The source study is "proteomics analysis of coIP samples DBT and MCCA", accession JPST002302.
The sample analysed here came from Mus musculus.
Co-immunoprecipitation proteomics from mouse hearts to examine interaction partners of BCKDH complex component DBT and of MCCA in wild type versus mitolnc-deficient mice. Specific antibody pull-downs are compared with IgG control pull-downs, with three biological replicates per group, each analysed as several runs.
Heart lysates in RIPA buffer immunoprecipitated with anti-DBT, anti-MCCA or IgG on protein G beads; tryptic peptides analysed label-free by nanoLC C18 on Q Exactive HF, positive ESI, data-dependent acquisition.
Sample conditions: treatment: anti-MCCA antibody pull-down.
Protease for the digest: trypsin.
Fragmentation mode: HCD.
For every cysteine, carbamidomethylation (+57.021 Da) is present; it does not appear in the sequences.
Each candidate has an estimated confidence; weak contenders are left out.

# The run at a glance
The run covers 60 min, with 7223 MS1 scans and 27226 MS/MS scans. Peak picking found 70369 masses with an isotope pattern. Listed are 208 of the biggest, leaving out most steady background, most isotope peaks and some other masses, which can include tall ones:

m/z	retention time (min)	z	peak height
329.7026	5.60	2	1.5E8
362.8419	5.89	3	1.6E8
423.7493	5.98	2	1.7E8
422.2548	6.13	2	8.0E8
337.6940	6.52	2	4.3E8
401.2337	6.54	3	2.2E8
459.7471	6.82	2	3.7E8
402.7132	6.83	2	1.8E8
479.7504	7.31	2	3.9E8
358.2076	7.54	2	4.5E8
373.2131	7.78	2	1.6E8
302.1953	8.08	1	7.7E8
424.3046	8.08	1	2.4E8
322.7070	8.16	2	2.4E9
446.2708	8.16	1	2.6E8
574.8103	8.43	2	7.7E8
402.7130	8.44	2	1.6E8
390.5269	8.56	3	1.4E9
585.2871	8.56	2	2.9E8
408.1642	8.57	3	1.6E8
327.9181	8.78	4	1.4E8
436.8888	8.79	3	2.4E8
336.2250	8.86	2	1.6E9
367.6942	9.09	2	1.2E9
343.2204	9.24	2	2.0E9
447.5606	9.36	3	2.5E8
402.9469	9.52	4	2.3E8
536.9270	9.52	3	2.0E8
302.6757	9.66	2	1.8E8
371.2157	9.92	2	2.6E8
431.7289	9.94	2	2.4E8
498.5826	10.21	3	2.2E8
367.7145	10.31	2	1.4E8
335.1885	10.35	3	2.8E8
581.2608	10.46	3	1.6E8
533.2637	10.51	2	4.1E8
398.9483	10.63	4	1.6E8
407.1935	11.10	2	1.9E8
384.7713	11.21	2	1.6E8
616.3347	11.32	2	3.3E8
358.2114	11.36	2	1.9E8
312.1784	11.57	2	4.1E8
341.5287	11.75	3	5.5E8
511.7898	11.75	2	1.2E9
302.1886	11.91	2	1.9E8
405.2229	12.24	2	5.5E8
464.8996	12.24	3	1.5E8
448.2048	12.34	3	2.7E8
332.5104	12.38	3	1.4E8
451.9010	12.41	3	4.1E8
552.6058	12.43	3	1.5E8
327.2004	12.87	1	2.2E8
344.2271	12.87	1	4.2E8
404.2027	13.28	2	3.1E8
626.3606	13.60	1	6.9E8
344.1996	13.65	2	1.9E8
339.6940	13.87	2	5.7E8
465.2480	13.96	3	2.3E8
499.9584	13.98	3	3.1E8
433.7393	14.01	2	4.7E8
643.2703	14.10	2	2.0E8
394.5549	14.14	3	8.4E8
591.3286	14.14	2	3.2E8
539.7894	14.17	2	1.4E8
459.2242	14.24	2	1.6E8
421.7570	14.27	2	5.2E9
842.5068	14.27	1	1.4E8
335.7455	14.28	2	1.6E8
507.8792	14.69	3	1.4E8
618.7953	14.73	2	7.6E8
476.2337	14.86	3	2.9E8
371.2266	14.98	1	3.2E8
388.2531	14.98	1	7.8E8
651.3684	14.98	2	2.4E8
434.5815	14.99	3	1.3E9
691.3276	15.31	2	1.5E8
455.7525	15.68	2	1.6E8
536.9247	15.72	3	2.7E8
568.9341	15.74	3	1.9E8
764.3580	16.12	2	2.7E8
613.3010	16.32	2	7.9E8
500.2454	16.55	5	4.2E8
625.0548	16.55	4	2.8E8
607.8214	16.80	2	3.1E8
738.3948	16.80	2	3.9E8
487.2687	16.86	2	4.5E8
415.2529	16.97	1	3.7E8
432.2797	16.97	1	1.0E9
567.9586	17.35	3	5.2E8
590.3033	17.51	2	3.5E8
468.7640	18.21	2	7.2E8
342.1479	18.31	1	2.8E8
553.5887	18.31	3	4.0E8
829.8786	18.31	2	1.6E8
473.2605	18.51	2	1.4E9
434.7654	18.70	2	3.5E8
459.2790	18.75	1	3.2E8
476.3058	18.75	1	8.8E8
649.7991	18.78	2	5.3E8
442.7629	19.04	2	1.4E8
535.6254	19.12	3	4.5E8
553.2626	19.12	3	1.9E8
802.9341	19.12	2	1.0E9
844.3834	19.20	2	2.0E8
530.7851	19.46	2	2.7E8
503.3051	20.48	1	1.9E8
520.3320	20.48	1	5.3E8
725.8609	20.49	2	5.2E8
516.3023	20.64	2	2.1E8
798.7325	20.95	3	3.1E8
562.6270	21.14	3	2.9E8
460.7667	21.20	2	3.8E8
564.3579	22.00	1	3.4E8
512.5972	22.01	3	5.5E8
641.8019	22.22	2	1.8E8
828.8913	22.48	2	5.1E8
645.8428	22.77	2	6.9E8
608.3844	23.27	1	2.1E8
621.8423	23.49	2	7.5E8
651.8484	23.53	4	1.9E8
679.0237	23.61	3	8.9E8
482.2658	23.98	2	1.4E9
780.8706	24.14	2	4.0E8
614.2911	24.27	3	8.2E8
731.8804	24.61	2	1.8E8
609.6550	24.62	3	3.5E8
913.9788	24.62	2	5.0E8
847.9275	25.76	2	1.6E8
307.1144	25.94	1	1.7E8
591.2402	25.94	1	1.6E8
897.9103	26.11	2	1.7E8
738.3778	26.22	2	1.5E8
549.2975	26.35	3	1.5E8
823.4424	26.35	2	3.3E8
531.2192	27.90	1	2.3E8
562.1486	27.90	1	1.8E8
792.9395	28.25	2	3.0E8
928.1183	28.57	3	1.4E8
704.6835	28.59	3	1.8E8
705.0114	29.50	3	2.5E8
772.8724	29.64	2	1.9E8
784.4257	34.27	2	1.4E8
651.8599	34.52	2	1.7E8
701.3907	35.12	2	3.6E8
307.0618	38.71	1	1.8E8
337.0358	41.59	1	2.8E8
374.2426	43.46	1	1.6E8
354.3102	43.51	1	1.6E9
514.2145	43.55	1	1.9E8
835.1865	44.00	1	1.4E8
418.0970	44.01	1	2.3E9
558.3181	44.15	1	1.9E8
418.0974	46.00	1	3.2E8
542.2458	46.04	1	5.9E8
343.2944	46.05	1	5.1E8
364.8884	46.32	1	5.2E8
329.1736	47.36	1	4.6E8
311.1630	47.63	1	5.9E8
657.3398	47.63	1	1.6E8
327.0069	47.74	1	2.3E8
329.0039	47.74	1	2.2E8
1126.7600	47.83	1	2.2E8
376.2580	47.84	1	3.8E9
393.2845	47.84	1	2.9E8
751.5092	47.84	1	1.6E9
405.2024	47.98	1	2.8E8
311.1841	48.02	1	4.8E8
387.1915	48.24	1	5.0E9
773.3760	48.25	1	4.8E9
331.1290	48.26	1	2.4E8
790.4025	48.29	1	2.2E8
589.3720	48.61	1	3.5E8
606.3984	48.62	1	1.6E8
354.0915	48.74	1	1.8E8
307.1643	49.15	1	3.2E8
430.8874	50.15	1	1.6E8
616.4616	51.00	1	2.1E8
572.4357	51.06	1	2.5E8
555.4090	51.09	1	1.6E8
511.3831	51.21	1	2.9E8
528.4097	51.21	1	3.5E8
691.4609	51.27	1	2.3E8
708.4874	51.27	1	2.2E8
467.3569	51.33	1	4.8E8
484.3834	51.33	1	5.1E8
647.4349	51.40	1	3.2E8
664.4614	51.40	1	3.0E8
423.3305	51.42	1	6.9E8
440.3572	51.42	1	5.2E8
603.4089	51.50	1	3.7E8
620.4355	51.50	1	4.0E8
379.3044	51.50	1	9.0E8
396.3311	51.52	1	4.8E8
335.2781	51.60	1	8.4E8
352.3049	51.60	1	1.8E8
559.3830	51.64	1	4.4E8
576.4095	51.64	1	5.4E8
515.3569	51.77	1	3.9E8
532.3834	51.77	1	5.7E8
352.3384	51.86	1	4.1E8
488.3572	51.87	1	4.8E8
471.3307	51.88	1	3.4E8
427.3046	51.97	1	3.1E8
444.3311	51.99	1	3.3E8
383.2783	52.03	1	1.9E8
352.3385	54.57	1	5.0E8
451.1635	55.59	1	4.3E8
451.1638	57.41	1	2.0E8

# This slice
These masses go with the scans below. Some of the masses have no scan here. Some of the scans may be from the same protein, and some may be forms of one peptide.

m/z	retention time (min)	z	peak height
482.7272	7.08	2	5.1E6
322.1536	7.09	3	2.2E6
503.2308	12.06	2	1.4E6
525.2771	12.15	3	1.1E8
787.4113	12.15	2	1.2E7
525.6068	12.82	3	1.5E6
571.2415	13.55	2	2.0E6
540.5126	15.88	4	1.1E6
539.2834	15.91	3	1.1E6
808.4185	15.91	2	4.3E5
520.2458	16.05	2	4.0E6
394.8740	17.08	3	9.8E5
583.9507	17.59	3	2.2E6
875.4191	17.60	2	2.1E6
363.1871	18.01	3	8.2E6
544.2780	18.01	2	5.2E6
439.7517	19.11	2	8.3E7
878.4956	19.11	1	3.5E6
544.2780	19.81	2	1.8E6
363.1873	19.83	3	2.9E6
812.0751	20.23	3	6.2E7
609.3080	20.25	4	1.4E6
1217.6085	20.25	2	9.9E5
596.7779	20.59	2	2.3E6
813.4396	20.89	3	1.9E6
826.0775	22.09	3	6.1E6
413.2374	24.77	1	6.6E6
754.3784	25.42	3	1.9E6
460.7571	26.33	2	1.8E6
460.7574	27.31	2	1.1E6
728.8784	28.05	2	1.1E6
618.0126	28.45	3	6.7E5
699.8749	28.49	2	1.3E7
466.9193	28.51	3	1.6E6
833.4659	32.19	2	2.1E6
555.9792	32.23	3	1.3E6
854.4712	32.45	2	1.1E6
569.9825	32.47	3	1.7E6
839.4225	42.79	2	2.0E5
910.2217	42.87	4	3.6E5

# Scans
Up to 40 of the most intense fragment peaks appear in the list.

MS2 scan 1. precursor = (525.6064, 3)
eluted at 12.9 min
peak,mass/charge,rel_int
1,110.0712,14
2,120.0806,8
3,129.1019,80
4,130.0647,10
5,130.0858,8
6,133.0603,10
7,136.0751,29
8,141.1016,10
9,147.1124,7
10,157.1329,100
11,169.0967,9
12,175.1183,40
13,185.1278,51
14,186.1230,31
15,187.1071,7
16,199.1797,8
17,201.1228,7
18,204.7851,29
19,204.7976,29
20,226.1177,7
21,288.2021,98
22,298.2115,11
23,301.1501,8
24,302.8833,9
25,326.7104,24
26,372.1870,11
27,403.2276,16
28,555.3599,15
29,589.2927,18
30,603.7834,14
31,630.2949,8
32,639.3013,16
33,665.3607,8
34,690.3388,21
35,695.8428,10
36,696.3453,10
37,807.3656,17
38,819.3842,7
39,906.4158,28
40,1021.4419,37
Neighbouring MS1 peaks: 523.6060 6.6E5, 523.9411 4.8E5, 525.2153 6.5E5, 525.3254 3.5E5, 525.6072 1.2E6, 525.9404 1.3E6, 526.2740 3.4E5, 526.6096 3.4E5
Ion assignments: {"157.13": "a2", "288.20": "y2", "185.13": "b2", "175.12": "y1", "1021.44": "y9", "186.12": "internal GK", "906.42": "y8", "690.34": "y6", "589.29": "y5", "403.23": "y3", "639.30": "y12++", "603.78": "y11++", "298.21": "b3", "372.19": "internal AGKD", "696.35": "y13++ isotope", "695.84": "y13++", "301.15": "internal GKD", "630.29": "y12-H2O++", "819.38": "y7"}
Candidate: ALLAGKDSETGEN[Deamidated]IR
ID confidence: 0.99
Alternatives: -
Source protein: Stress-70 protein, mitochondrial (Hspa9, P38647)

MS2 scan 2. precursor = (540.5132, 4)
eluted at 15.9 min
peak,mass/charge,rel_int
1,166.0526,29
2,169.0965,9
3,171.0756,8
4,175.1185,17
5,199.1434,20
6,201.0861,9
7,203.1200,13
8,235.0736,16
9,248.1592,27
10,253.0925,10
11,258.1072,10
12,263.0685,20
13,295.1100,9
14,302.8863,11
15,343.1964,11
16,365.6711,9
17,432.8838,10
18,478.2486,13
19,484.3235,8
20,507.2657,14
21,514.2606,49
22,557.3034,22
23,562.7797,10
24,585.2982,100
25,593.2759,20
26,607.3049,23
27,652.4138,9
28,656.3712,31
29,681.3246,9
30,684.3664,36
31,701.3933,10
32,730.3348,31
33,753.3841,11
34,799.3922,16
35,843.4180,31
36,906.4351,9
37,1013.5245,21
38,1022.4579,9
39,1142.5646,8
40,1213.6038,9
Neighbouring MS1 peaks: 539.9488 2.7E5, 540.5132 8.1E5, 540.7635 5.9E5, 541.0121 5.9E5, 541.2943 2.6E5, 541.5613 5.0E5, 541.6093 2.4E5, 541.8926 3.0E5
Ion assignments: {"585.30": "b5", "514.26": "b4", "684.37": "b6", "730.33": "y6", "656.37": "a6", "843.42": "y7", "248.16": "y2", "607.30": "y11++", "557.30": "a5", "1013.52": "y9", "263.07": "internal N[Deamidated]M[Oxidation]", "593.28": "y5", "235.07": "internal N[Deamidated]M[Oxidation]-CO", "799.39": "b7", "507.27": "y9++", "478.25": "y4", "258.11": "internal AEG", "562.78": "y10-H2O++", "253.09": "internal HD", "201.09": "internal EA", "365.67": "y6++", "1213.60": "y11", "1142.56": "y10"}
Candidate: ERVEAVN[Deamidated]M[Oxidation]AEGIIHDTETK
ID confidence: 0.95
Alternatives: -
Source protein: Stress-70 protein, mitochondrial (Hspa9, P38647)

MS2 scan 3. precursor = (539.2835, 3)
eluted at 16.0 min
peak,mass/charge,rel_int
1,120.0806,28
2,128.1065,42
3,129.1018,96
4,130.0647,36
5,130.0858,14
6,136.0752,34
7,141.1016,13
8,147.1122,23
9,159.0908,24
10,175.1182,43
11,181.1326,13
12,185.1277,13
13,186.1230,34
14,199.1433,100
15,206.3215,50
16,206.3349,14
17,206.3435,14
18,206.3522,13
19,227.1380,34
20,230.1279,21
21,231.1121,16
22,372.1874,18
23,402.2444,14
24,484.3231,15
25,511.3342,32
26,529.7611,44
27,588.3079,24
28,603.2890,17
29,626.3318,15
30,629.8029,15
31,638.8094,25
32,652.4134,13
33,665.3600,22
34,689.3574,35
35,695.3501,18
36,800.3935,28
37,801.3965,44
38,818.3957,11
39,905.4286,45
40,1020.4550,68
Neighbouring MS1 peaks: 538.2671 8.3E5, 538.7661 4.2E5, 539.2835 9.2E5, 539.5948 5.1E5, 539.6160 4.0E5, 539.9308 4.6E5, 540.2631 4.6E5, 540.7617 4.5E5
Ion assignments: {"199.14": "a2", "1020.46": "y9", "905.43": "y8", "175.12": "y1", "689.36": "y6", "186.12": "internal GK", "227.14": "b2", "800.39": "y7-H2O", "638.81": "y12++", "588.31": "y5", "695.35": "y13++", "372.19": "internal AGKD", "603.29": "y11++", "629.80": "y12-H2O++", "402.24": "y3", "185.13": "internal LA", "818.40": "y7"}
Candidate: [Acetyl]-ALLAGKDSETGENIR
ID confidence: 0.85
Alternatives: -
Source protein: Stress-70 protein, mitochondrial (Hspa9, P38647)

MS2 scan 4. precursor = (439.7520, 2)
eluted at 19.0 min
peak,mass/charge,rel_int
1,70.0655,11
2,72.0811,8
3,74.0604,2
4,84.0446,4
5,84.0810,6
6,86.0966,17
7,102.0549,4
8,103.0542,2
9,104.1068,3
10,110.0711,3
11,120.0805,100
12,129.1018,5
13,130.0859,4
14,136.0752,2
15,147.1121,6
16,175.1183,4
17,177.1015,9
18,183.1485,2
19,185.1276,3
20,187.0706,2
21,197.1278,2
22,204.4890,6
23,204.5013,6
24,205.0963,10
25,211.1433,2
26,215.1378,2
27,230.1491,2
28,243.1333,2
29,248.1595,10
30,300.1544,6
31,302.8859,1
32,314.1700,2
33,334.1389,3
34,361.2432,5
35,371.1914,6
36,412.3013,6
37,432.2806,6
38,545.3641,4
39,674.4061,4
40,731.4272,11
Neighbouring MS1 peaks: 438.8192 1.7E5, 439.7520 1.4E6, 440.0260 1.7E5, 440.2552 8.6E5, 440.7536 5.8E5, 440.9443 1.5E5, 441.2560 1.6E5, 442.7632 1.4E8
Ion assignments: {"120.08": "F immonium", "86.10": "L/I immonium", "731.43": "y7", "248.16": "y2", "205.10": "b2", "177.10": "a2", "371.19": "internal GELA", "84.08": "K-NH3 immonium", "300.15": "internal GEL", "147.11": "y1", "432.28": "y4", "129.10": "y1-H2O", "361.24": "y3", "102.05": "E immonium", "545.36": "y5", "84.04": "E-H2O immonium", "130.09": "y1-NH3", "674.41": "y6", "334.14": "b3", "185.13": "internal LA", "230.15": "y2-H2O", "187.07": "internal GE", "215.14": "internal LT", "314.17": "internal ELA", "74.06": "T immonium", "197.13": "internal LT-H2O", "243.13": "internal EL"}
Candidate: FGELALTK
ID confidence: 0.99
Alternatives: -
Source protein: Trifunctional enzyme subunit alpha, mitochondrial (Hadha, Q8BMS1)

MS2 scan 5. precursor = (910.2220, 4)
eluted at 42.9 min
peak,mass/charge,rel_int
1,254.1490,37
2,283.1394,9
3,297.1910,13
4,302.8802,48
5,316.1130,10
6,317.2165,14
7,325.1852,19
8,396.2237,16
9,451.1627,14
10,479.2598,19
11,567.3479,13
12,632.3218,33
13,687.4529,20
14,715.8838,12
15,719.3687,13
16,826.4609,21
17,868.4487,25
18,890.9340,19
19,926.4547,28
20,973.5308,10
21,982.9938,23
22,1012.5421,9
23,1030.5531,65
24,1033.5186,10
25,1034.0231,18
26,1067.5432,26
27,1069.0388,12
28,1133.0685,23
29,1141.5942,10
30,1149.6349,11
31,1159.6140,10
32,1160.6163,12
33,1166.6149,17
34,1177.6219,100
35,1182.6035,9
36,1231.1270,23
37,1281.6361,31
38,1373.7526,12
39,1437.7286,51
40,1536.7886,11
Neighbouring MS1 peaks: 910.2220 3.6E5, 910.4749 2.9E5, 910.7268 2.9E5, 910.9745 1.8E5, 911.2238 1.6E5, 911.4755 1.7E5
Ion assignments: {"1177.62": "b11", "1030.55": "b10", "1437.73": "y14", "254.15": "internal PVG", "632.32": "y6", "1281.64": "y12", "926.45": "y18++", "1067.54": "y10", "868.45": "y8", "1231.13": "y25++", "982.99": "y19++", "1133.07": "y23++", "826.46": "b8", "890.93": "y17++", "325.19": "internal PVGA", "1034.02": "y20++ isotope", "1166.61": "y11", "396.22": "internal PVGAA", "317.22": "y3", "719.37": "y14++", "567.35": "b5", "1373.75": "b13", "1069.04": "y21++", "1160.62": "b11-H2O isotope", "715.88": "b14++", "1536.79": "y15", "973.53": "b9", "1159.61": "b11-H2O", "316.11": "internal ADE", "1033.52": "y20++", "1182.60": "y24++", "1012.54": "b10-H2O"}
Candidate: [Delta:H(2)C(2)]-KLDALTTGFGFPVGAATLADEVGVDVAQHVAEDLGK
ID confidence: 0.75
Alternatives: -
Source protein: Trifunctional enzyme subunit alpha, mitochondrial (Hadha, Q8BMS1), if the peptide is right

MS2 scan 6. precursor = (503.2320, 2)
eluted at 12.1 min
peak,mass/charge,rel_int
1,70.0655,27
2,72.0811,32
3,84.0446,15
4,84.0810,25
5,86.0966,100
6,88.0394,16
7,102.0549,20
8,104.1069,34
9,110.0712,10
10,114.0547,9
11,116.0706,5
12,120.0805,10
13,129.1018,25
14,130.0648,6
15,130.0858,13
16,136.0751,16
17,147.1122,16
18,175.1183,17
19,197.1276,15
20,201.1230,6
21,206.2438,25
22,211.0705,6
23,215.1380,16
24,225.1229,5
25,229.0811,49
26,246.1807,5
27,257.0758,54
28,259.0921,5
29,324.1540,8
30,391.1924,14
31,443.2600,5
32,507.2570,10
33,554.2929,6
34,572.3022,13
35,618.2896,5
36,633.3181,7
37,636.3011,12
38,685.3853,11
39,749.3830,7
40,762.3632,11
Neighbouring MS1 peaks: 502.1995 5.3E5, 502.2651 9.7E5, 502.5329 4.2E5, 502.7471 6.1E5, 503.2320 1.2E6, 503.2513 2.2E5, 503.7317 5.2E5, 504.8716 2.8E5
Ion assignments: {"86.10": "L/I immonium", "257.08": "b2", "229.08": "a2", "72.08": "V immonium", "129.10": "y1-H2O", "84.08": "K-NH3 immonium", "102.05": "E immonium", "88.04": "D immonium", "147.11": "y1", "84.04": "E-H2O immonium", "572.30": "y5-CH4SO", "130.09": "y1-NH3", "636.30": "y5", "685.39": "y6-CH4SO", "507.26": "y4", "114.05": "a1", "749.38": "y6", "618.29": "y5-H2O", "443.26": "y4-CH4SO", "246.18": "y2"}
Candidate: [Delta:H(2)C(2)]-DDIENM[Oxidation]VK
ID confidence: 0.85
Alternatives: -
Source protein: Stress-70 protein, mitochondrial (Hspa9, P38647)

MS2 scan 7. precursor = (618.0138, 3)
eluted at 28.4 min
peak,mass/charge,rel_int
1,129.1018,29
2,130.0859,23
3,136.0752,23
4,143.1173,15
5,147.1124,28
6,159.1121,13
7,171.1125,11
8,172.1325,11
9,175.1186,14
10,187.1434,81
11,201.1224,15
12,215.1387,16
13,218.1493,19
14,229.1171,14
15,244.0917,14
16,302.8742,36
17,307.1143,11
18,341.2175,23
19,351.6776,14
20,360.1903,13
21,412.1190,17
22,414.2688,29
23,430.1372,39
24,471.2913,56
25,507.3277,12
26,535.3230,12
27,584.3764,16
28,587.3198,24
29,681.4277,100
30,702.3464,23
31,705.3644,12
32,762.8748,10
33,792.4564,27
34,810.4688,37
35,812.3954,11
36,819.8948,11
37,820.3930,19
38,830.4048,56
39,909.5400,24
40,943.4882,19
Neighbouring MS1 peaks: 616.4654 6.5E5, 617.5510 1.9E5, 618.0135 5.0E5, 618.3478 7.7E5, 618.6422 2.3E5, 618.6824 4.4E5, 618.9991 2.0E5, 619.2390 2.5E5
Ion assignments: {"681.43": "y7", "830.40": "b7", "471.29": "y5", "810.47": "y8", "129.10": "y1-H2O", "414.27": "y4", "147.11": "y1", "792.46": "y8-H2O", "909.54": "y9", "587.32": "b5", "130.09": "y1-NH3", "341.22": "y7++", "702.35": "b6", "943.49": "b8", "584.38": "y6", "201.12": "internal VE-CO", "143.12": "a1", "244.09": "internal DQ", "351.68": "b6++", "229.12": "internal VE", "159.11": "y3++", "535.32": "internal PLGPGI", "171.11": "b1", "812.40": "b7-H2O"}
Candidate: [Acetyl]-KM[Oxidation]GLVDQLVEPLGPGIK
ID confidence: 0.90
Alternatives: -
Source protein: Trifunctional enzyme subunit alpha, mitochondrial (Hadha, Q8BMS1)

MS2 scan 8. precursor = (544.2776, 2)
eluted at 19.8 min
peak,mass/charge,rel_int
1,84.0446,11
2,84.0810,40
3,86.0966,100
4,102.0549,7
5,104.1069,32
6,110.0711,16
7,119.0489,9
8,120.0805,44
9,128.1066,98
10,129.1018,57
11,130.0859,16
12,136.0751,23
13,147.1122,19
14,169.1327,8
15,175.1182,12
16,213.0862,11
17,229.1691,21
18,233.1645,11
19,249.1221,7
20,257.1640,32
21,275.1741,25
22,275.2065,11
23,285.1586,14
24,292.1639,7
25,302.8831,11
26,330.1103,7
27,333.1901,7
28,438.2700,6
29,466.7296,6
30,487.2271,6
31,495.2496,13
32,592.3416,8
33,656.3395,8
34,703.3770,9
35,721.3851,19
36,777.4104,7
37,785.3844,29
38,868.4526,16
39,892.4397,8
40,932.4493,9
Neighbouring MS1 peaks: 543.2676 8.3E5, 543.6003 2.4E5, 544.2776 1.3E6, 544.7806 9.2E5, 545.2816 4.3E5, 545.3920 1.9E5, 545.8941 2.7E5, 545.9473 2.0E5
Ion assignments: {"86.10": "L/I immonium", "128.11": "a1", "129.10": "y1-H2O", "120.08": "F immonium", "84.08": "K-NH3 immonium", "785.38": "y6", "275.17": "a2", "136.08": "Y immonium", "721.39": "y6-CH4SO", "147.11": "y1", "130.09": "y1-NH3", "868.45": "y7-CH4SO", "285.16": "b2-H2O", "275.21": "y2", "84.04": "E-H2O immonium", "932.45": "y7", "656.34": "y5", "592.34": "y5-CH4SO", "102.05": "E immonium", "292.16": "internal YK", "438.27": "y3", "466.73": "y7++"}
Candidate: [Acetyl]-LFEM[Oxidation]AYKK
ID confidence: 0.90
Alternatives: -
Source protein: Stress-70 protein, mitochondrial (Hspa9, P38647)

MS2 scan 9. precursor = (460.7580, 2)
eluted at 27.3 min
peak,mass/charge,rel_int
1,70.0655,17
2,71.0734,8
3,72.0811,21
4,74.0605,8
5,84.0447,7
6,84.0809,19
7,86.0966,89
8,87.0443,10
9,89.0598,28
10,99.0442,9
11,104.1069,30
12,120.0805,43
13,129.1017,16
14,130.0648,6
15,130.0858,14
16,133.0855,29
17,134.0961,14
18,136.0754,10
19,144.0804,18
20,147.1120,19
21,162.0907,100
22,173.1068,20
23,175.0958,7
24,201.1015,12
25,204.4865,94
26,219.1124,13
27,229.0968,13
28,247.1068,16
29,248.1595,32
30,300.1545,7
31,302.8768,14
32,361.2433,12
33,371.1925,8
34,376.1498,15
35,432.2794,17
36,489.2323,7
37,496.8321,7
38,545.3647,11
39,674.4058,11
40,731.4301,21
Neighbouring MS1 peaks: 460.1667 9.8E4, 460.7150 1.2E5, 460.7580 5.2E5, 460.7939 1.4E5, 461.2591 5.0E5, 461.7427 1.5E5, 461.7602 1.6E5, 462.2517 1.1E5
Relative to scan 4, the neutral mass is about 42.01 Da heavier. Shared peaks include scan 4's y1, y2, y3, y4, y5, y6 and y7. Shifted by that mass: scan 4's b2 to 247.11, b3 to 376.15.
Ion assignments: {"162.09": "a1", "86.10": "L/I immonium", "120.08": "F immonium", "248.16": "y2", "731.43": "y7", "84.08": "K-NH3 immonium", "147.11": "y1", "432.28": "y4", "247.11": "b2", "129.10": "y1-H2O", "376.15": "b3", "130.09": "y1-NH3", "229.10": "b2-H2O", "219.11": "a2", "361.24": "y3", "545.36": "y5", "674.41": "y6", "74.06": "T immonium", "371.19": "internal GELA", "489.23": "b4", "300.15": "internal GEL", "84.04": "E-H2O immonium"}
Candidate: [Acetyl]-FGELALTK
ID confidence: 0.90
Alternatives: -
Source protein: Trifunctional enzyme subunit alpha, mitochondrial (Hadha, Q8BMS1)

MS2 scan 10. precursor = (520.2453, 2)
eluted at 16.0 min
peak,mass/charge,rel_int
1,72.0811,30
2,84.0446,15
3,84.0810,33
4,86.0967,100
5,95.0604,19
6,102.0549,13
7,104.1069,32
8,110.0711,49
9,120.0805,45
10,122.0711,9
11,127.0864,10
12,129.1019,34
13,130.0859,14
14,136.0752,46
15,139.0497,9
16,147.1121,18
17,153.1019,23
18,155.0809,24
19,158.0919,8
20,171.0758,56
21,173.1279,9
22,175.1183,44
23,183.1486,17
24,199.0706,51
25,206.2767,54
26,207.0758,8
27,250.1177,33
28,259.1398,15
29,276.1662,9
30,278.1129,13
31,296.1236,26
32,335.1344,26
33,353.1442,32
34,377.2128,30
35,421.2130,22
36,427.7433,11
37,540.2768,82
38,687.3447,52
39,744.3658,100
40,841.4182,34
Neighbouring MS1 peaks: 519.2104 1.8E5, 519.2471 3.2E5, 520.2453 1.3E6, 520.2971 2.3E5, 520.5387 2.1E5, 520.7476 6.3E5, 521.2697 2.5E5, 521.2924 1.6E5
Ion assignments: {"744.37": "y6", "540.28": "y4", "171.08": "a2", "687.34": "y5", "199.07": "b2", "136.08": "Y immonium", "120.08": "F immonium", "175.12": "y1", "841.42": "y7", "353.14": "b4", "377.21": "y3", "296.12": "b3", "335.13": "b4-H2O", "155.08": "internal GP", "421.21": "y7++", "259.14": "y2-NH3", "278.11": "b3-H2O", "127.09": "internal GP-CO", "276.17": "y2", "158.09": "y1-NH3"}
Candidate: [Delta:H(2)C(2)]-DGPGFYTTR
ID confidence: 0.85
Alternatives: -
Source protein: Trifunctional enzyme subunit alpha, mitochondrial (Hadha, Q8BMS1)

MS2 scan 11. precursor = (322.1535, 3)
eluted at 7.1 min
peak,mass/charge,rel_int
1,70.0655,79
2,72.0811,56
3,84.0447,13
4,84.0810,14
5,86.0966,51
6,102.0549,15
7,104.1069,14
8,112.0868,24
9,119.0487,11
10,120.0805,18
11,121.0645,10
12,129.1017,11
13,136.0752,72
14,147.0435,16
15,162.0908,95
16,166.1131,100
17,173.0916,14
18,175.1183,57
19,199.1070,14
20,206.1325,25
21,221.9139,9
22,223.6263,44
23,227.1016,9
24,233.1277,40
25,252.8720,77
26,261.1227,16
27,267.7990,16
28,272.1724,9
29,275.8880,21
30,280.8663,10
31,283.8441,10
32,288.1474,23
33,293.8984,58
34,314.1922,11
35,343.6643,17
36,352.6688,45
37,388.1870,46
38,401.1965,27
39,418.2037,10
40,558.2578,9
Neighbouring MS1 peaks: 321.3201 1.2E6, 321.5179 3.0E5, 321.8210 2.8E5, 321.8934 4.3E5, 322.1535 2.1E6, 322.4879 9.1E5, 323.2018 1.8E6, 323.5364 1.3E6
Ion assignments: {"166.11": "y2++", "162.09": "a1", "136.08": "Y immonium", "175.12": "y1", "388.19": "y6++", "352.67": "y5++", "223.63": "y3++", "233.13": "a2", "112.09": "R-NH3 immonium", "288.15": "y4++", "343.66": "y5-H2O++", "261.12": "b2", "102.05": "E immonium", "84.04": "E-H2O immonium", "314.19": "y2-NH3", "558.26": "y4-NH3"}
Candidate: [Delta:H(2)C(2)]-YAEEDRR
ID confidence: 0.90
Alternatives: -
Source protein: Stress-70 protein, mitochondrial (Hspa9, P38647)

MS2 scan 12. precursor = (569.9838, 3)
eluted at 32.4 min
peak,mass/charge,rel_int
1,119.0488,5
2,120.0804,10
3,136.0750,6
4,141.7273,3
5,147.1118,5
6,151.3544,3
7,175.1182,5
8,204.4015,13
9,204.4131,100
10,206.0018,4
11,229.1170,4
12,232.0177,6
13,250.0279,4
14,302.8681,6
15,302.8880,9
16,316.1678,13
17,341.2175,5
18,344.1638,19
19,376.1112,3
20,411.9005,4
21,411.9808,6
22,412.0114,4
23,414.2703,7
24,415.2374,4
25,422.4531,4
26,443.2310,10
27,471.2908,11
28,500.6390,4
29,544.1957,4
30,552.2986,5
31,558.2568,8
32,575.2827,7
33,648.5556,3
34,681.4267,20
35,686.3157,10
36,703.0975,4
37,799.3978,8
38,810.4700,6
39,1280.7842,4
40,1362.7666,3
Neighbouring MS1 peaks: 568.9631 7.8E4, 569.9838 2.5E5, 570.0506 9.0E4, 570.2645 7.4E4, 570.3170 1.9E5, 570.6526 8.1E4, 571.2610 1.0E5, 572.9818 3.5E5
Relative to scan 7, this peptide measures about 144.09 Da lighter. Shared peaks include that scan's y1, y4, y5, y7, y7++ and y8. Shifted by that mass: scan 7's b5 to 443.23 (b4 here), b6 to 558.26 (b5 here), b7 to 686.32 (b6 here), b8 to 799.40 (b7 here).
Ion assignments: {"681.43": "y7", "344.16": "b3", "316.17": "a3", "471.29": "y5", "443.23": "b4", "686.32": "b6", "558.26": "b5", "799.40": "b7", "414.27": "y4", "810.47": "y8", "147.11": "y1", "341.22": "y7++", "415.24": "a4"}
Candidate: [Acetyl]-MGLVDQLVEPLGPGIK
ID confidence: 0.85
Alternatives: -
Source protein: Trifunctional enzyme subunit alpha, mitochondrial (Hadha, Q8BMS1)

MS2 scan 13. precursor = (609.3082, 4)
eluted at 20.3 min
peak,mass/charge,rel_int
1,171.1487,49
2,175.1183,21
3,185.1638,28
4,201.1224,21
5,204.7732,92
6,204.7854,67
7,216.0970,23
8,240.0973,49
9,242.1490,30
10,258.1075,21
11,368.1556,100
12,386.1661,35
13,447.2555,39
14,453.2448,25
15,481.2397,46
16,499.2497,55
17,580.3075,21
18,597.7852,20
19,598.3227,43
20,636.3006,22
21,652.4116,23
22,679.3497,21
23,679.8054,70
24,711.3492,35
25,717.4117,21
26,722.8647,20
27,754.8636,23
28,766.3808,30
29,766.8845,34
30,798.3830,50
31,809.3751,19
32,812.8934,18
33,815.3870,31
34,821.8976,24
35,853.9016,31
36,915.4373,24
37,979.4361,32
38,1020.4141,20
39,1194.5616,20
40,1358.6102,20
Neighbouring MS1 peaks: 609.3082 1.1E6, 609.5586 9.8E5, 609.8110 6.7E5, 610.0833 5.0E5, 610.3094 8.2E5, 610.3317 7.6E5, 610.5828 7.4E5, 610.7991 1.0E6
Ion assignments: {"368.16": "b3-H2O", "499.25": "b4", "798.38": "y15++", "240.10": "b2-H2O", "481.24": "b4-H2O", "598.32": "b5", "711.35": "y13++", "386.17": "b3", "766.88": "y15-CH4SO++ isotope", "979.44": "y8", "853.90": "y16-NH3++", "766.38": "y15-CH4SO++", "242.15": "internal QI", "915.44": "y8-CH4SO", "754.86": "y14++", "216.10": "internal QS", "636.30": "y5", "258.11": "b2", "679.35": "y13-CH4SO++", "201.12": "internal LS", "580.31": "b5-H2O", "722.86": "y14-CH4SO++", "1194.56": "y10", "597.79": "y10++"}
Candidate: EQQIVIQSSGGLSKDDIENM[Oxidation]VK
ID confidence: 0.90
Alternatives: -
Source protein: Stress-70 protein, mitochondrial (Hspa9, P38647)

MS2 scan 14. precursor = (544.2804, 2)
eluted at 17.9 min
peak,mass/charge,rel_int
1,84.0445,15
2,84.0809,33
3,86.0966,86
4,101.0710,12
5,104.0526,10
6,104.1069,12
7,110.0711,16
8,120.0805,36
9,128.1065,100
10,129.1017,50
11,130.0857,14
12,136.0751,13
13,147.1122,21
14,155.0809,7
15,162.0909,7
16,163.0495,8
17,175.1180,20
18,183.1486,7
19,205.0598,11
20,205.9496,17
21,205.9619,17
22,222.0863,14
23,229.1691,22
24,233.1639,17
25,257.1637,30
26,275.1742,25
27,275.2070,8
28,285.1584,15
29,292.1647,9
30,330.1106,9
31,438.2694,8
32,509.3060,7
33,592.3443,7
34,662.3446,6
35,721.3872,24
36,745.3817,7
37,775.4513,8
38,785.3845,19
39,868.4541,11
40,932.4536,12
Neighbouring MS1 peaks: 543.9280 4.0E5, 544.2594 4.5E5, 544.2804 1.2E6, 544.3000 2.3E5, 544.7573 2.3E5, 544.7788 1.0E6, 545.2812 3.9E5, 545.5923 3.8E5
The same precursor as scan 8, but 2 min earlier. Shared peaks include that scan's y1, y2, y3, y6 and y7.
Ion assignments: {"128.11": "a1", "86.10": "L/I immonium", "129.10": "y1-H2O", "120.08": "F immonium", "84.08": "K-NH3 immonium", "275.17": "a2", "721.39": "y6-CH4SO", "147.11": "y1", "785.38": "y6", "285.16": "b2-H2O", "84.04": "E-H2O immonium", "130.09": "y1-NH3", "136.08": "Y immonium", "932.45": "y7", "868.45": "y7-CH4SO", "104.05": "M immonium", "292.16": "internal YK", "275.21": "y2", "438.27": "y3", "509.31": "y4", "592.34": "y5-CH4SO"}
Candidate: [Acetyl]-LFEM[Oxidation]AYKK
ID confidence: 0.90
Alternatives: -
Source protein: Stress-70 protein, mitochondrial (Hspa9, P38647)

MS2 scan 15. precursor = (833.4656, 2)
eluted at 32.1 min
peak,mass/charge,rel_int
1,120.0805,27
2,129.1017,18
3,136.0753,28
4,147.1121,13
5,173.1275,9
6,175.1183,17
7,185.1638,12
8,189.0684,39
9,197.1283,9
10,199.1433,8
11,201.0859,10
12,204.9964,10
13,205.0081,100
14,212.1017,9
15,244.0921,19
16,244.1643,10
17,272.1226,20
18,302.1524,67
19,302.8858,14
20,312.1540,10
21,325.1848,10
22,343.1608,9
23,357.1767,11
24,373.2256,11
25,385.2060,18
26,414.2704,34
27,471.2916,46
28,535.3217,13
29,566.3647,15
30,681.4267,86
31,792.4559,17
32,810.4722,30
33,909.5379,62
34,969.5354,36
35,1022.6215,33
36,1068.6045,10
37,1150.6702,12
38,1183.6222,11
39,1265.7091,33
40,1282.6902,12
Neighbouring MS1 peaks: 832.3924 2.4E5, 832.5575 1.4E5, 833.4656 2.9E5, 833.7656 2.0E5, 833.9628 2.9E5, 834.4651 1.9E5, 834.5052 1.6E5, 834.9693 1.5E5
Relative to scan 12, this peptide measures about 42.01 Da lighter. Shared peaks include that scan's y1, y4, y5, y7 and y8. Moved by the same mass: scan 12's b3 to 302.15.
Ion assignments: {"681.43": "y7", "302.15": "b3", "909.54": "y9", "471.29": "y5", "189.07": "b2", "414.27": "y4", "1022.62": "y10", "1265.71": "y12", "810.47": "y8", "244.09": "internal DQ", "385.21": "internal GLVD", "129.10": "y1-H2O", "792.46": "y8-H2O", "147.11": "y1", "535.32": "internal PLGPGI", "1150.67": "y11", "357.18": "internal DQL", "325.18": "internal LGPG", "343.16": "internal VDQ", "212.10": "internal GPG"}
Candidate: MGLVDQLVEPLGPGIK
ID confidence: 0.99
Alternatives: -
Source protein: Trifunctional enzyme subunit alpha, mitochondrial (Hadha, Q8BMS1)

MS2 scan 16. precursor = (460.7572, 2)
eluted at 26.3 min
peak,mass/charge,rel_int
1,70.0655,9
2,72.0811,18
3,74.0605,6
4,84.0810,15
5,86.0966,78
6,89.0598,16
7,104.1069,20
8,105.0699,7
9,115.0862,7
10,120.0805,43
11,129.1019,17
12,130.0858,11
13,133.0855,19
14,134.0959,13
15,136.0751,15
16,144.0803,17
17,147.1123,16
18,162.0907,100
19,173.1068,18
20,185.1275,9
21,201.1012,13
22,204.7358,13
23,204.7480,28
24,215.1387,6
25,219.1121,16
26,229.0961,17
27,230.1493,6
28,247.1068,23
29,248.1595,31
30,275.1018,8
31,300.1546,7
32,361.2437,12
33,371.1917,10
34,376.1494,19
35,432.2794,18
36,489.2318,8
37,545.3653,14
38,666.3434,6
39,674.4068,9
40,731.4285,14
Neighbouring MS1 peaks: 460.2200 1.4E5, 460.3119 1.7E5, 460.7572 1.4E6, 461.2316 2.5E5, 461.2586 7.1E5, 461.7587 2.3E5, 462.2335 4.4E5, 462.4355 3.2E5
The same precursor as scan 9. Shared peaks include that scan's b4, y1, y2, y3, y4, y5, y6 and y7.
Ion assignments: {"162.09": "a1", "86.10": "L/I immonium", "120.08": "F immonium", "248.16": "y2", "247.11": "b2", "376.15": "b3", "432.28": "y4", "229.10": "b2-H2O", "129.10": "y1-H2O", "147.11": "y1", "219.11": "a2", "84.08": "K-NH3 immonium", "731.43": "y7", "545.37": "y5", "361.24": "y3", "130.09": "y1-NH3", "371.19": "internal GELA", "674.41": "y6", "185.13": "internal LA", "489.23": "b4", "300.15": "internal GEL", "74.06": "T immonium", "230.15": "y2-H2O", "215.14": "internal LT"}
Candidate: [Acetyl]-FGELALTK
ID confidence: 0.90
Alternatives: -
Source protein: Trifunctional enzyme subunit alpha, mitochondrial (Hadha, Q8BMS1)

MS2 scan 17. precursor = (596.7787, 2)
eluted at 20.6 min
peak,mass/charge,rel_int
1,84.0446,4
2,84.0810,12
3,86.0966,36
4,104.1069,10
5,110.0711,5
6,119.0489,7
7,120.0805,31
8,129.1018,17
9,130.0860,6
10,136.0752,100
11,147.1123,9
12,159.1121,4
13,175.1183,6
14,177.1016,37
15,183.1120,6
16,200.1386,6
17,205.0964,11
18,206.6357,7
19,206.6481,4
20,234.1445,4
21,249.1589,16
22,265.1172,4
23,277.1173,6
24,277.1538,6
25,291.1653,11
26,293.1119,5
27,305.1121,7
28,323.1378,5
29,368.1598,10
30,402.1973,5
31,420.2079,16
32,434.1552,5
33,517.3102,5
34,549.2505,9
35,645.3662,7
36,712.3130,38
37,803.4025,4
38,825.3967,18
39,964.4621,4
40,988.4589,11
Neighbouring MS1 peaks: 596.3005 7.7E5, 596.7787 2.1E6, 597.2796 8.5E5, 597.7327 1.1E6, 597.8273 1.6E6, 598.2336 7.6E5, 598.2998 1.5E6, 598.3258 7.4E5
Ion assignments: {"136.08": "Y immonium", "712.31": "y6", "177.10": "a2", "86.10": "L/I immonium", "120.08": "F immonium", "825.40": "y7", "129.10": "y1-H2O", "420.21": "y4", "249.16": "internal YI-CO", "84.08": "K-NH3 immonium", "205.10": "b2", "291.17": "y3", "988.46": "y8", "368.16": "b3", "147.11": "y1", "549.25": "y5", "130.09": "y1-NH3", "277.15": "internal YI", "293.11": "internal YQ[Deamidated]", "402.20": "y4-H2O", "265.12": "internal YQ[Deamidated]-CO", "84.04": "E-H2O immonium", "234.14": "y2"}
Candidate: GFYIYQ[Deamidated]EGSK
ID confidence: 0.99
Alternatives: -
Source protein: Trifunctional enzyme subunit alpha, mitochondrial (Hadha, Q8BMS1)

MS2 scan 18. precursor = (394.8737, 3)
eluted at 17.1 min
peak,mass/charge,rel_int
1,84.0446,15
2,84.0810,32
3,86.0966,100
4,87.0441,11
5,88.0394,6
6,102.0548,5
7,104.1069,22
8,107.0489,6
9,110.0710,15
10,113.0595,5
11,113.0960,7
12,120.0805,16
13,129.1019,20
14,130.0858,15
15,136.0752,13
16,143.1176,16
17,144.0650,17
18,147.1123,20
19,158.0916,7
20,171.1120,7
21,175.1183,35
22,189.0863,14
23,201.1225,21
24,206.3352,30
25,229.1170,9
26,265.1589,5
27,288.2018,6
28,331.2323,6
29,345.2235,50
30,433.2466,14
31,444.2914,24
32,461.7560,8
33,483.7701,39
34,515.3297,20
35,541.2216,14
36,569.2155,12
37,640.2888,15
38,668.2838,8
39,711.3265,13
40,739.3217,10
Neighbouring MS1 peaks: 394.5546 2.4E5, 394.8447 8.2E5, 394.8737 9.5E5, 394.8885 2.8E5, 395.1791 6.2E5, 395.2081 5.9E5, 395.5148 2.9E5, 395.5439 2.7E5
Ion assignments: none made
Candidate: no confident match

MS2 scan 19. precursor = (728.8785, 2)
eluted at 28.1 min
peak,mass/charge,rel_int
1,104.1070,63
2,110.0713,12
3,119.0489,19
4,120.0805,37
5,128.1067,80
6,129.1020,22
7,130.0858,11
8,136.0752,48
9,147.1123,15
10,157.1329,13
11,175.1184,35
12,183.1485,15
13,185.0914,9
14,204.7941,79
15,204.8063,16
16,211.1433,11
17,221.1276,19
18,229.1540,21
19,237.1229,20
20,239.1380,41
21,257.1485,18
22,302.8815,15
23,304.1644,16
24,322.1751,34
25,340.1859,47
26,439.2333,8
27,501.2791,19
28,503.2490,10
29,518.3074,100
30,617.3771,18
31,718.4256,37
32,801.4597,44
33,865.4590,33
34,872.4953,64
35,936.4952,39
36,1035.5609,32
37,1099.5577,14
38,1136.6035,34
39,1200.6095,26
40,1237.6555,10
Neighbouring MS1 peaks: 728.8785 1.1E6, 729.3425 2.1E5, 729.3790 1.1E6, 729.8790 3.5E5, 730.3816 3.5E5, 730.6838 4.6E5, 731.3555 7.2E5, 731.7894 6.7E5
Ion assignments: {"518.31": "y4", "128.11": "a1", "872.50": "y8-CH4SO", "136.08": "Y immonium", "340.19": "b3-H2O", "801.46": "y7-CH4SO", "239.14": "b2-H2O", "936.50": "y8", "120.08": "F immonium", "718.43": "y6", "175.12": "y1", "1136.60": "y10-CH4SO", "865.46": "y7", "1035.56": "y9-CH4SO", "1200.61": "y10", "229.15": "a2", "501.28": "y4-NH3", "617.38": "y5", "257.15": "b2", "1099.56": "y9", "1237.66": "y11-CH4SO", "503.25": "b4-H2O"}
Candidate: [Acetyl]-LTTYAM[Oxidation]TVPFVR
ID confidence: 0.85
Alternatives: -
Source protein: Trifunctional enzyme subunit alpha, mitochondrial (Hadha, Q8BMS1)

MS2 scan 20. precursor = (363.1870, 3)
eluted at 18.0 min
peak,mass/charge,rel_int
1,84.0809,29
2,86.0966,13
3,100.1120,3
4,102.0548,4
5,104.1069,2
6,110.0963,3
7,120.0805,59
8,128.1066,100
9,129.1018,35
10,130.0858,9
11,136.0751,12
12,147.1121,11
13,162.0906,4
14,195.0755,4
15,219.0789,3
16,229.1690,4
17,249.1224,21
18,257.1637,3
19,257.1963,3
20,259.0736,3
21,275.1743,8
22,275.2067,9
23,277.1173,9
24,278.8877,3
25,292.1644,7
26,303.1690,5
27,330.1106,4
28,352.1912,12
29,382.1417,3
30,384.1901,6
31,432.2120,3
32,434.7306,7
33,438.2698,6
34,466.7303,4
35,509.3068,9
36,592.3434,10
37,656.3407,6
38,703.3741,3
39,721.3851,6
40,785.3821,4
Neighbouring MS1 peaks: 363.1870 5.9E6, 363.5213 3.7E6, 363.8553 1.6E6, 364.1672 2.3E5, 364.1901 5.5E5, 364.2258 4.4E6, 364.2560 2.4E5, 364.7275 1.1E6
Same neutral mass as scan 8, at another charge, but 2 min earlier. Shared peaks include that scan's y1, y2, y3, y5, y6 and y7++.
Ion assignments: {"128.11": "a1", "120.08": "F immonium", "129.10": "y1-H2O", "84.08": "K-NH3 immonium", "249.12": "internal FE-CO", "86.10": "L/I immonium", "136.08": "Y immonium", "147.11": "y1", "592.34": "y5-CH4SO", "275.21": "y2", "130.09": "y1-NH3", "509.31": "y4", "277.12": "internal FE", "275.17": "a2", "292.16": "internal YK", "434.73": "y7-CH4SO++", "438.27": "y3", "721.39": "y6-CH4SO", "384.19": "y6-H2O++", "656.34": "y5", "303.17": "b2", "785.38": "y6", "102.05": "E immonium", "466.73": "y7++", "257.20": "y2-H2O", "432.21": "b3", "382.14": "internal M[Oxidation]AY", "219.08": "internal M[Oxidation]A"}
Candidate: [Acetyl]-LFEM[Oxidation]AYKK
ID confidence: 0.85
Alternatives: -
Source protein: Stress-70 protein, mitochondrial (Hspa9, P38647)

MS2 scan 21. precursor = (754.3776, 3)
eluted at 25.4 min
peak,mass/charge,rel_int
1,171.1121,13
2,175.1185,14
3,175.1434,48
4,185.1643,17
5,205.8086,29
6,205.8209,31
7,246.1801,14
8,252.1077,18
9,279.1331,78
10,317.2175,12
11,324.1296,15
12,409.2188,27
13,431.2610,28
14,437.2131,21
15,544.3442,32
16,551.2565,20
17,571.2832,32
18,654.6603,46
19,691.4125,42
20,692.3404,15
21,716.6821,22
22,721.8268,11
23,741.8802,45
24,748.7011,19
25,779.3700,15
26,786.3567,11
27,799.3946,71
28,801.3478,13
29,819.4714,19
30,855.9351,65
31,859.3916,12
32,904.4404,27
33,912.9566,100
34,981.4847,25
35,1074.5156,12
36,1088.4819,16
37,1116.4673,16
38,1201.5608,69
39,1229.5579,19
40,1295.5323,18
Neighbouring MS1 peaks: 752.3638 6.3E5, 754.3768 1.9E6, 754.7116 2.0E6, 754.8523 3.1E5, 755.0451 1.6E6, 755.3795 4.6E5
Ion assignments: {"741.88": "y13++", "819.47": "y7", "748.70": "precursor-NH3+++", "692.34": "y12++", "779.37": "b7", "317.22": "y3", "721.83": "b13++"}
Candidate: NKDGHINVQELGDVM[Oxidation]KQLGK and a sodium ion in place of a proton (+21.982 Da), position not fixed by the fragments
ID confidence: 0.35
Alternatives: -
Source protein: Calm5 protein (Calm5, B9EI00), if the peptide is right

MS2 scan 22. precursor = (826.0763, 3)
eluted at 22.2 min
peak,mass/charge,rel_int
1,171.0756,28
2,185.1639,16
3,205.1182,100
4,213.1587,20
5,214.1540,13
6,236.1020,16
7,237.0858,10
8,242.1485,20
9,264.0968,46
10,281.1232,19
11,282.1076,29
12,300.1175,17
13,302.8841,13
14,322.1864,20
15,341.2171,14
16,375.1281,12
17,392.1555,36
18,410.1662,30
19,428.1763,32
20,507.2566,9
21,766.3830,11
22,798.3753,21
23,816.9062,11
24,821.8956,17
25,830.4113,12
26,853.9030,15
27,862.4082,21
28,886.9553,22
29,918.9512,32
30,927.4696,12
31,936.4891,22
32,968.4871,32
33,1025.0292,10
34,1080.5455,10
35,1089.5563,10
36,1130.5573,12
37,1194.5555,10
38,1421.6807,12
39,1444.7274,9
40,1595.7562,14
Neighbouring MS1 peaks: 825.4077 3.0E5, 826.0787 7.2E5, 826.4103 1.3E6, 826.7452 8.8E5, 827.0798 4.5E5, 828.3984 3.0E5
Ion assignments: {"428.18": "b3", "968.49": "b8", "918.95": "y17++", "410.17": "b3-H2O", "282.11": "b2-H2O", "886.96": "y17-CH4SO++", "862.41": "y16++", "798.38": "y15++", "300.12": "b2", "853.90": "y16-NH3++", "341.22": "internal QIV", "1595.76": "y15", "1421.68": "y13", "1130.56": "y10-CH4SO", "830.41": "y16-CH4SO++", "766.38": "y15-CH4SO++", "1025.03": "y19++", "1080.55": "y20-NH3++", "1194.56": "y10", "507.26": "y4", "1444.73": "y14-CH4SO"}
Candidate: [Acetyl]-EQQIVIQSSGGLSKDDIENM[Oxidation]VK
ID confidence: 0.35
Alternatives: -
Source protein: Stress-70 protein, mitochondrial (Hspa9, P38647), if the peptide is right

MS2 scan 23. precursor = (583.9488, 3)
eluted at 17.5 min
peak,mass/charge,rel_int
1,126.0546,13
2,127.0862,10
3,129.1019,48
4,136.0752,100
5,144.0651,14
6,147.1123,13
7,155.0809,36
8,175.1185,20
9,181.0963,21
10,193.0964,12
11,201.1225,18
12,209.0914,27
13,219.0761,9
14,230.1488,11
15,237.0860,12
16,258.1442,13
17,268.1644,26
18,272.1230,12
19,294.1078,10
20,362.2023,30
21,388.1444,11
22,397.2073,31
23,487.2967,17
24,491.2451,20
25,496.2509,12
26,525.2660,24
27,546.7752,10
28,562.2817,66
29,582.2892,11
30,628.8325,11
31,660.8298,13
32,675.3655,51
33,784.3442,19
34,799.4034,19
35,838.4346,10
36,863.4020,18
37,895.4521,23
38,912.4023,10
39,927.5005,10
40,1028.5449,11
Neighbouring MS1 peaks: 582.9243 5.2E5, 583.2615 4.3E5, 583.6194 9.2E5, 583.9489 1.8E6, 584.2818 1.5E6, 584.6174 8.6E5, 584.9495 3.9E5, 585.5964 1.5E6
Ion assignments: {"136.08": "Y immonium", "562.28": "y5", "675.37": "y6", "129.10": "y1-H2O", "155.08": "b2", "397.21": "b4", "362.20": "y3", "268.16": "b3", "525.27": "b5", "895.45": "y8", "491.25": "y4", "784.34": "b8", "258.14": "y2-NH3", "147.11": "y1", "582.29": "b6", "388.14": "internal QGSD", "838.43": "y7", "912.40": "b10", "127.09": "a2"}
Candidate: [Delta:H(2)C(2)]-AGLEQGSDAGYLAESQK
ID confidence: 0.90
Alternatives: -
Source protein: Trifunctional enzyme subunit alpha, mitochondrial (Hadha, Q8BMS1)

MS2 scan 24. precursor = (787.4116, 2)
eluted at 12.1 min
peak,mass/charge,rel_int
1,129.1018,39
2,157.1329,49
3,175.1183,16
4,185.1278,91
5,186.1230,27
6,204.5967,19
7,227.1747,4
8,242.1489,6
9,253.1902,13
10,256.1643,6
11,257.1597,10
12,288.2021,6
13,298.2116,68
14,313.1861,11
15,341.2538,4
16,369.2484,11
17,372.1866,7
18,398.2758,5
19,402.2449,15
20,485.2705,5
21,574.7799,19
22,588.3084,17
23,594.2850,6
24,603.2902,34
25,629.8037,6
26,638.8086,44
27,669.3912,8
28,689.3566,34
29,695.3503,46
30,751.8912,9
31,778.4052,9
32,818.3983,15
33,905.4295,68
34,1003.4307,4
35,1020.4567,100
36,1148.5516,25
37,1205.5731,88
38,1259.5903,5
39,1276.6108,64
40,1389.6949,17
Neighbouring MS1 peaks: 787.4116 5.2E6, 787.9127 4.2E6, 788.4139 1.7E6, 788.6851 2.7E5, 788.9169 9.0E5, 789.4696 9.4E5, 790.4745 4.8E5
Against scan 1, this peptide measures about 0.99 Da lighter. Shared peaks include scan 1's b2, b3, y1 and y2. Moved by the same mass: that scan's y3 to 402.24, y5 to 588.31, y6 to 689.36, y7 to 818.40, y8 to 905.43.
Ion assignments: {"1020.46": "y9", "185.13": "b2", "1205.57": "y11", "298.21": "b3", "905.43": "y8", "1276.61": "y12", "157.13": "a2", "695.35": "y13++", "638.81": "y12++", "689.36": "y6", "603.29": "y11++", "186.12": "internal GK", "1148.55": "y10", "574.78": "y10++", "588.31": "y5", "1389.69": "y13", "175.12": "y1", "818.40": "y7", "402.24": "y3", "369.25": "b4", "257.16": "internal AGK", "751.89": "y14++", "778.41": "precursor-H2O++", "669.39": "b7", "372.19": "internal AGKD", "629.80": "y12-H2O++", "288.20": "y2", "242.15": "internal LAG", "594.29": "y11-H2O++", "1259.59": "y12-NH3", "1003.43": "y9-NH3", "341.25": "a4", "227.17": "internal LL"}
Candidate: ALLAGKDSETGENIR
ID confidence: 0.99
Alternatives: -
Source protein: Stress-70 protein, mitochondrial (Hspa9, P38647)

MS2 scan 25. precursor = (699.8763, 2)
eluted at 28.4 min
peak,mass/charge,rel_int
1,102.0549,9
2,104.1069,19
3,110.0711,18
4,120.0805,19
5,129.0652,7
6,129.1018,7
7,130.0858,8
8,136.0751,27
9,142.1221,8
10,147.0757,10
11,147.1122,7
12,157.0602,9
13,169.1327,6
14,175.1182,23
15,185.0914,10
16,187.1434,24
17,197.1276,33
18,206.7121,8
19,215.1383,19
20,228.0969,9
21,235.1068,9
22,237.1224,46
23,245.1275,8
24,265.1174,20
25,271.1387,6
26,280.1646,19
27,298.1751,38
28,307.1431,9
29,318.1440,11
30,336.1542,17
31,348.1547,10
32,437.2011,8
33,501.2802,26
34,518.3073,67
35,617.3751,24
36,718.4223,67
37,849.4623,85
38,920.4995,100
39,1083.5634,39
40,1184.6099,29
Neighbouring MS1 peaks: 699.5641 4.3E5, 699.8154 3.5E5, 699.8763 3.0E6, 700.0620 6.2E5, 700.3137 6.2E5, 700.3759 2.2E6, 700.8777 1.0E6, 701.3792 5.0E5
Relative to scan 19, this peptide measures about 58.00 Da lighter. Shared peaks include that scan's y1, y4, y5 and y6.
Ion assignments: {"920.50": "y8", "849.46": "y7", "718.42": "y6", "518.31": "y4", "237.12": "internal TY-CO", "1083.56": "y9", "298.18": "b3-H2O", "197.13": "b2-H2O", "1184.61": "y10", "136.08": "Y immonium", "501.28": "y4-NH3", "617.38": "y5", "187.14": "a2", "175.12": "y1", "265.12": "internal TY", "215.14": "b2", "120.08": "F immonium", "336.15": "internal TYA", "318.14": "internal TYA-H2O", "235.11": "internal YA", "245.13": "internal PF", "437.20": "internal TTYA"}
Candidate: LTTYAMTVPFVR
ID confidence: 0.99
Alternatives: -
Source protein: Trifunctional enzyme subunit alpha, mitochondrial (Hadha, Q8BMS1)

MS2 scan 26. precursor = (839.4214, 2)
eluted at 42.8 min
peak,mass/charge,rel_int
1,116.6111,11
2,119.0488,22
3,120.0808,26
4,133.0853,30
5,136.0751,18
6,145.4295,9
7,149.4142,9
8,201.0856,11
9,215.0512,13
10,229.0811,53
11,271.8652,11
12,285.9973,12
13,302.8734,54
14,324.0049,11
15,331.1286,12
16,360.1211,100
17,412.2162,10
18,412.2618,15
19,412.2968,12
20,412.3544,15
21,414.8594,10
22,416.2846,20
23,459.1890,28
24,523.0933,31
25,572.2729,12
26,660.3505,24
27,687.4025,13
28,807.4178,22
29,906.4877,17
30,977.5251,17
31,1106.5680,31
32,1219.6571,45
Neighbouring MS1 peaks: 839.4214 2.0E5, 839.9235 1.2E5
Ion assignments: {"360.12": "b3", "229.08": "b2", "1219.66": "y11", "1106.57": "y10", "459.19": "b4", "120.08": "F immonium", "660.35": "y6", "807.42": "y7", "416.28": "y4", "906.49": "y8", "977.53": "y9", "572.27": "b5", "201.09": "a2"}
Candidate: [Acetyl]-ADMVIEAVFEDLGVK
ID confidence: 0.85
Alternatives: -
Source protein: Trifunctional enzyme subunit alpha, mitochondrial (Hadha, Q8BMS1)

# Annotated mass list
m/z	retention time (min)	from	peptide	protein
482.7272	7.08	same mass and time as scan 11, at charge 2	[Delta:H(2)C(2)]-YAEEDRR	Hspa9
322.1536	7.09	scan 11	[Delta:H(2)C(2)]-YAEEDRR	Hspa9
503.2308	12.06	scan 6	[Delta:H(2)C(2)]-DDIENM[Oxidation]VK	Hspa9
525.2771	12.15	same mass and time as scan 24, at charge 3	ALLAGKDSETGENIR	Hspa9
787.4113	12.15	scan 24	ALLAGKDSETGENIR	Hspa9
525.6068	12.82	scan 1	ALLAGKDSETGEN[Deamidated]IR	Hspa9
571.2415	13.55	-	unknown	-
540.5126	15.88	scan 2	ERVEAVN[Deamidated]M[Oxidation]AEGIIHDTETK	Hspa9
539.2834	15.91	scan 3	[Acetyl]-ALLAGKDSETGENIR	Hspa9
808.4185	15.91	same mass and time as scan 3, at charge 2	[Acetyl]-ALLAGKDSETGENIR	Hspa9
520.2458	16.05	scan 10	[Delta:H(2)C(2)]-DGPGFYTTR	Hadha
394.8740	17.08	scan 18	unknown	-
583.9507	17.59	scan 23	[Delta:H(2)C(2)]-AGLEQGSDAGYLAESQK	Hadha
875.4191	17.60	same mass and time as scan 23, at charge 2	[Delta:H(2)C(2)]-AGLEQGSDAGYLAESQK	Hadha
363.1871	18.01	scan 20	[Acetyl]-LFEM[Oxidation]AYKK	Hspa9
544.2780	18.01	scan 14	[Acetyl]-LFEM[Oxidation]AYKK	Hspa9
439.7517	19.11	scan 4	FGELALTK	Hadha
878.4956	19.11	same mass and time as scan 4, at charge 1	FGELALTK	Hadha
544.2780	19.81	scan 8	[Acetyl]-LFEM[Oxidation]AYKK	Hspa9
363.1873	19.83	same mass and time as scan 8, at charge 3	[Acetyl]-LFEM[Oxidation]AYKK	Hspa9
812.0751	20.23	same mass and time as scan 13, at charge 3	EQQIVIQSSGGLSKDDIENM[Oxidation]VK	Hspa9
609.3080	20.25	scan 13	EQQIVIQSSGGLSKDDIENM[Oxidation]VK	Hspa9
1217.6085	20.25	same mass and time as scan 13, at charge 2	EQQIVIQSSGGLSKDDIENM[Oxidation]VK	Hspa9
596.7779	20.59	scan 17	GFYIYQ[Deamidated]EGSK	Hadha
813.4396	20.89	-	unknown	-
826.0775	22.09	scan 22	[Acetyl]-EQQIVIQSSGGLSKDDIENM[Oxidation]VK (only a guess)	Hspa9, if the peptide is right
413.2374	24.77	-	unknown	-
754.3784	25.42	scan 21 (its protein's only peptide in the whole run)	NKDGHINVQELGDVM[Oxidation]KQLGK with a sodium ion in place of a proton (+21.982 Da) (unlocalised) (only a guess)	Calm5, if the peptide is right (rests on one peptide)
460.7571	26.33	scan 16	[Acetyl]-FGELALTK	Hadha
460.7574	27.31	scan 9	[Acetyl]-FGELALTK	Hadha
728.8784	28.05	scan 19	[Acetyl]-LTTYAM[Oxidation]TVPFVR	Hadha
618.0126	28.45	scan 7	[Acetyl]-KM[Oxidation]GLVDQLVEPLGPGIK	Hadha
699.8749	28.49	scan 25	LTTYAMTVPFVR	Hadha
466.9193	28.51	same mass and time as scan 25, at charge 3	LTTYAMTVPFVR	Hadha
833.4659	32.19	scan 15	MGLVDQLVEPLGPGIK	Hadha
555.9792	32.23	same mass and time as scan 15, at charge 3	MGLVDQLVEPLGPGIK	Hadha
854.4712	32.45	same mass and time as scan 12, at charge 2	[Acetyl]-MGLVDQLVEPLGPGIK	Hadha
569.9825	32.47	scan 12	[Acetyl]-MGLVDQLVEPLGPGIK	Hadha
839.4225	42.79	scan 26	[Acetyl]-ADMVIEAVFEDLGVK	Hadha
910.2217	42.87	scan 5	[Delta:H(2)C(2)]-KLDALTTGFGFPVGAATLADEVGVDVAQHVAEDLGK (uncertain)	Hadha, if the peptide is right

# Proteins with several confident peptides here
- Scans 1, 2, 3, 6, 8, 11, 13, 14, 20 and 24: 6 peptides of Stress-70 protein, mitochondrial (Hspa9, P38647). These scans cover residues 542-563, 568-574, 577-595, 620-634 and 647-654 of its 679 residues. Scan 22 may belong here too.
- Scans 4, 7, 9, 10, 12, 15, 16, 17, 19, 23, 25 and 26: 8 peptides of Trifunctional enzyme subunit alpha, mitochondrial (Hadha, Q8BMS1). These scans cover residues 214-230, 268-279, 310-334, 441-455, 541-549 and 635-644 of its 763 residues. Scan 5 may belong here too.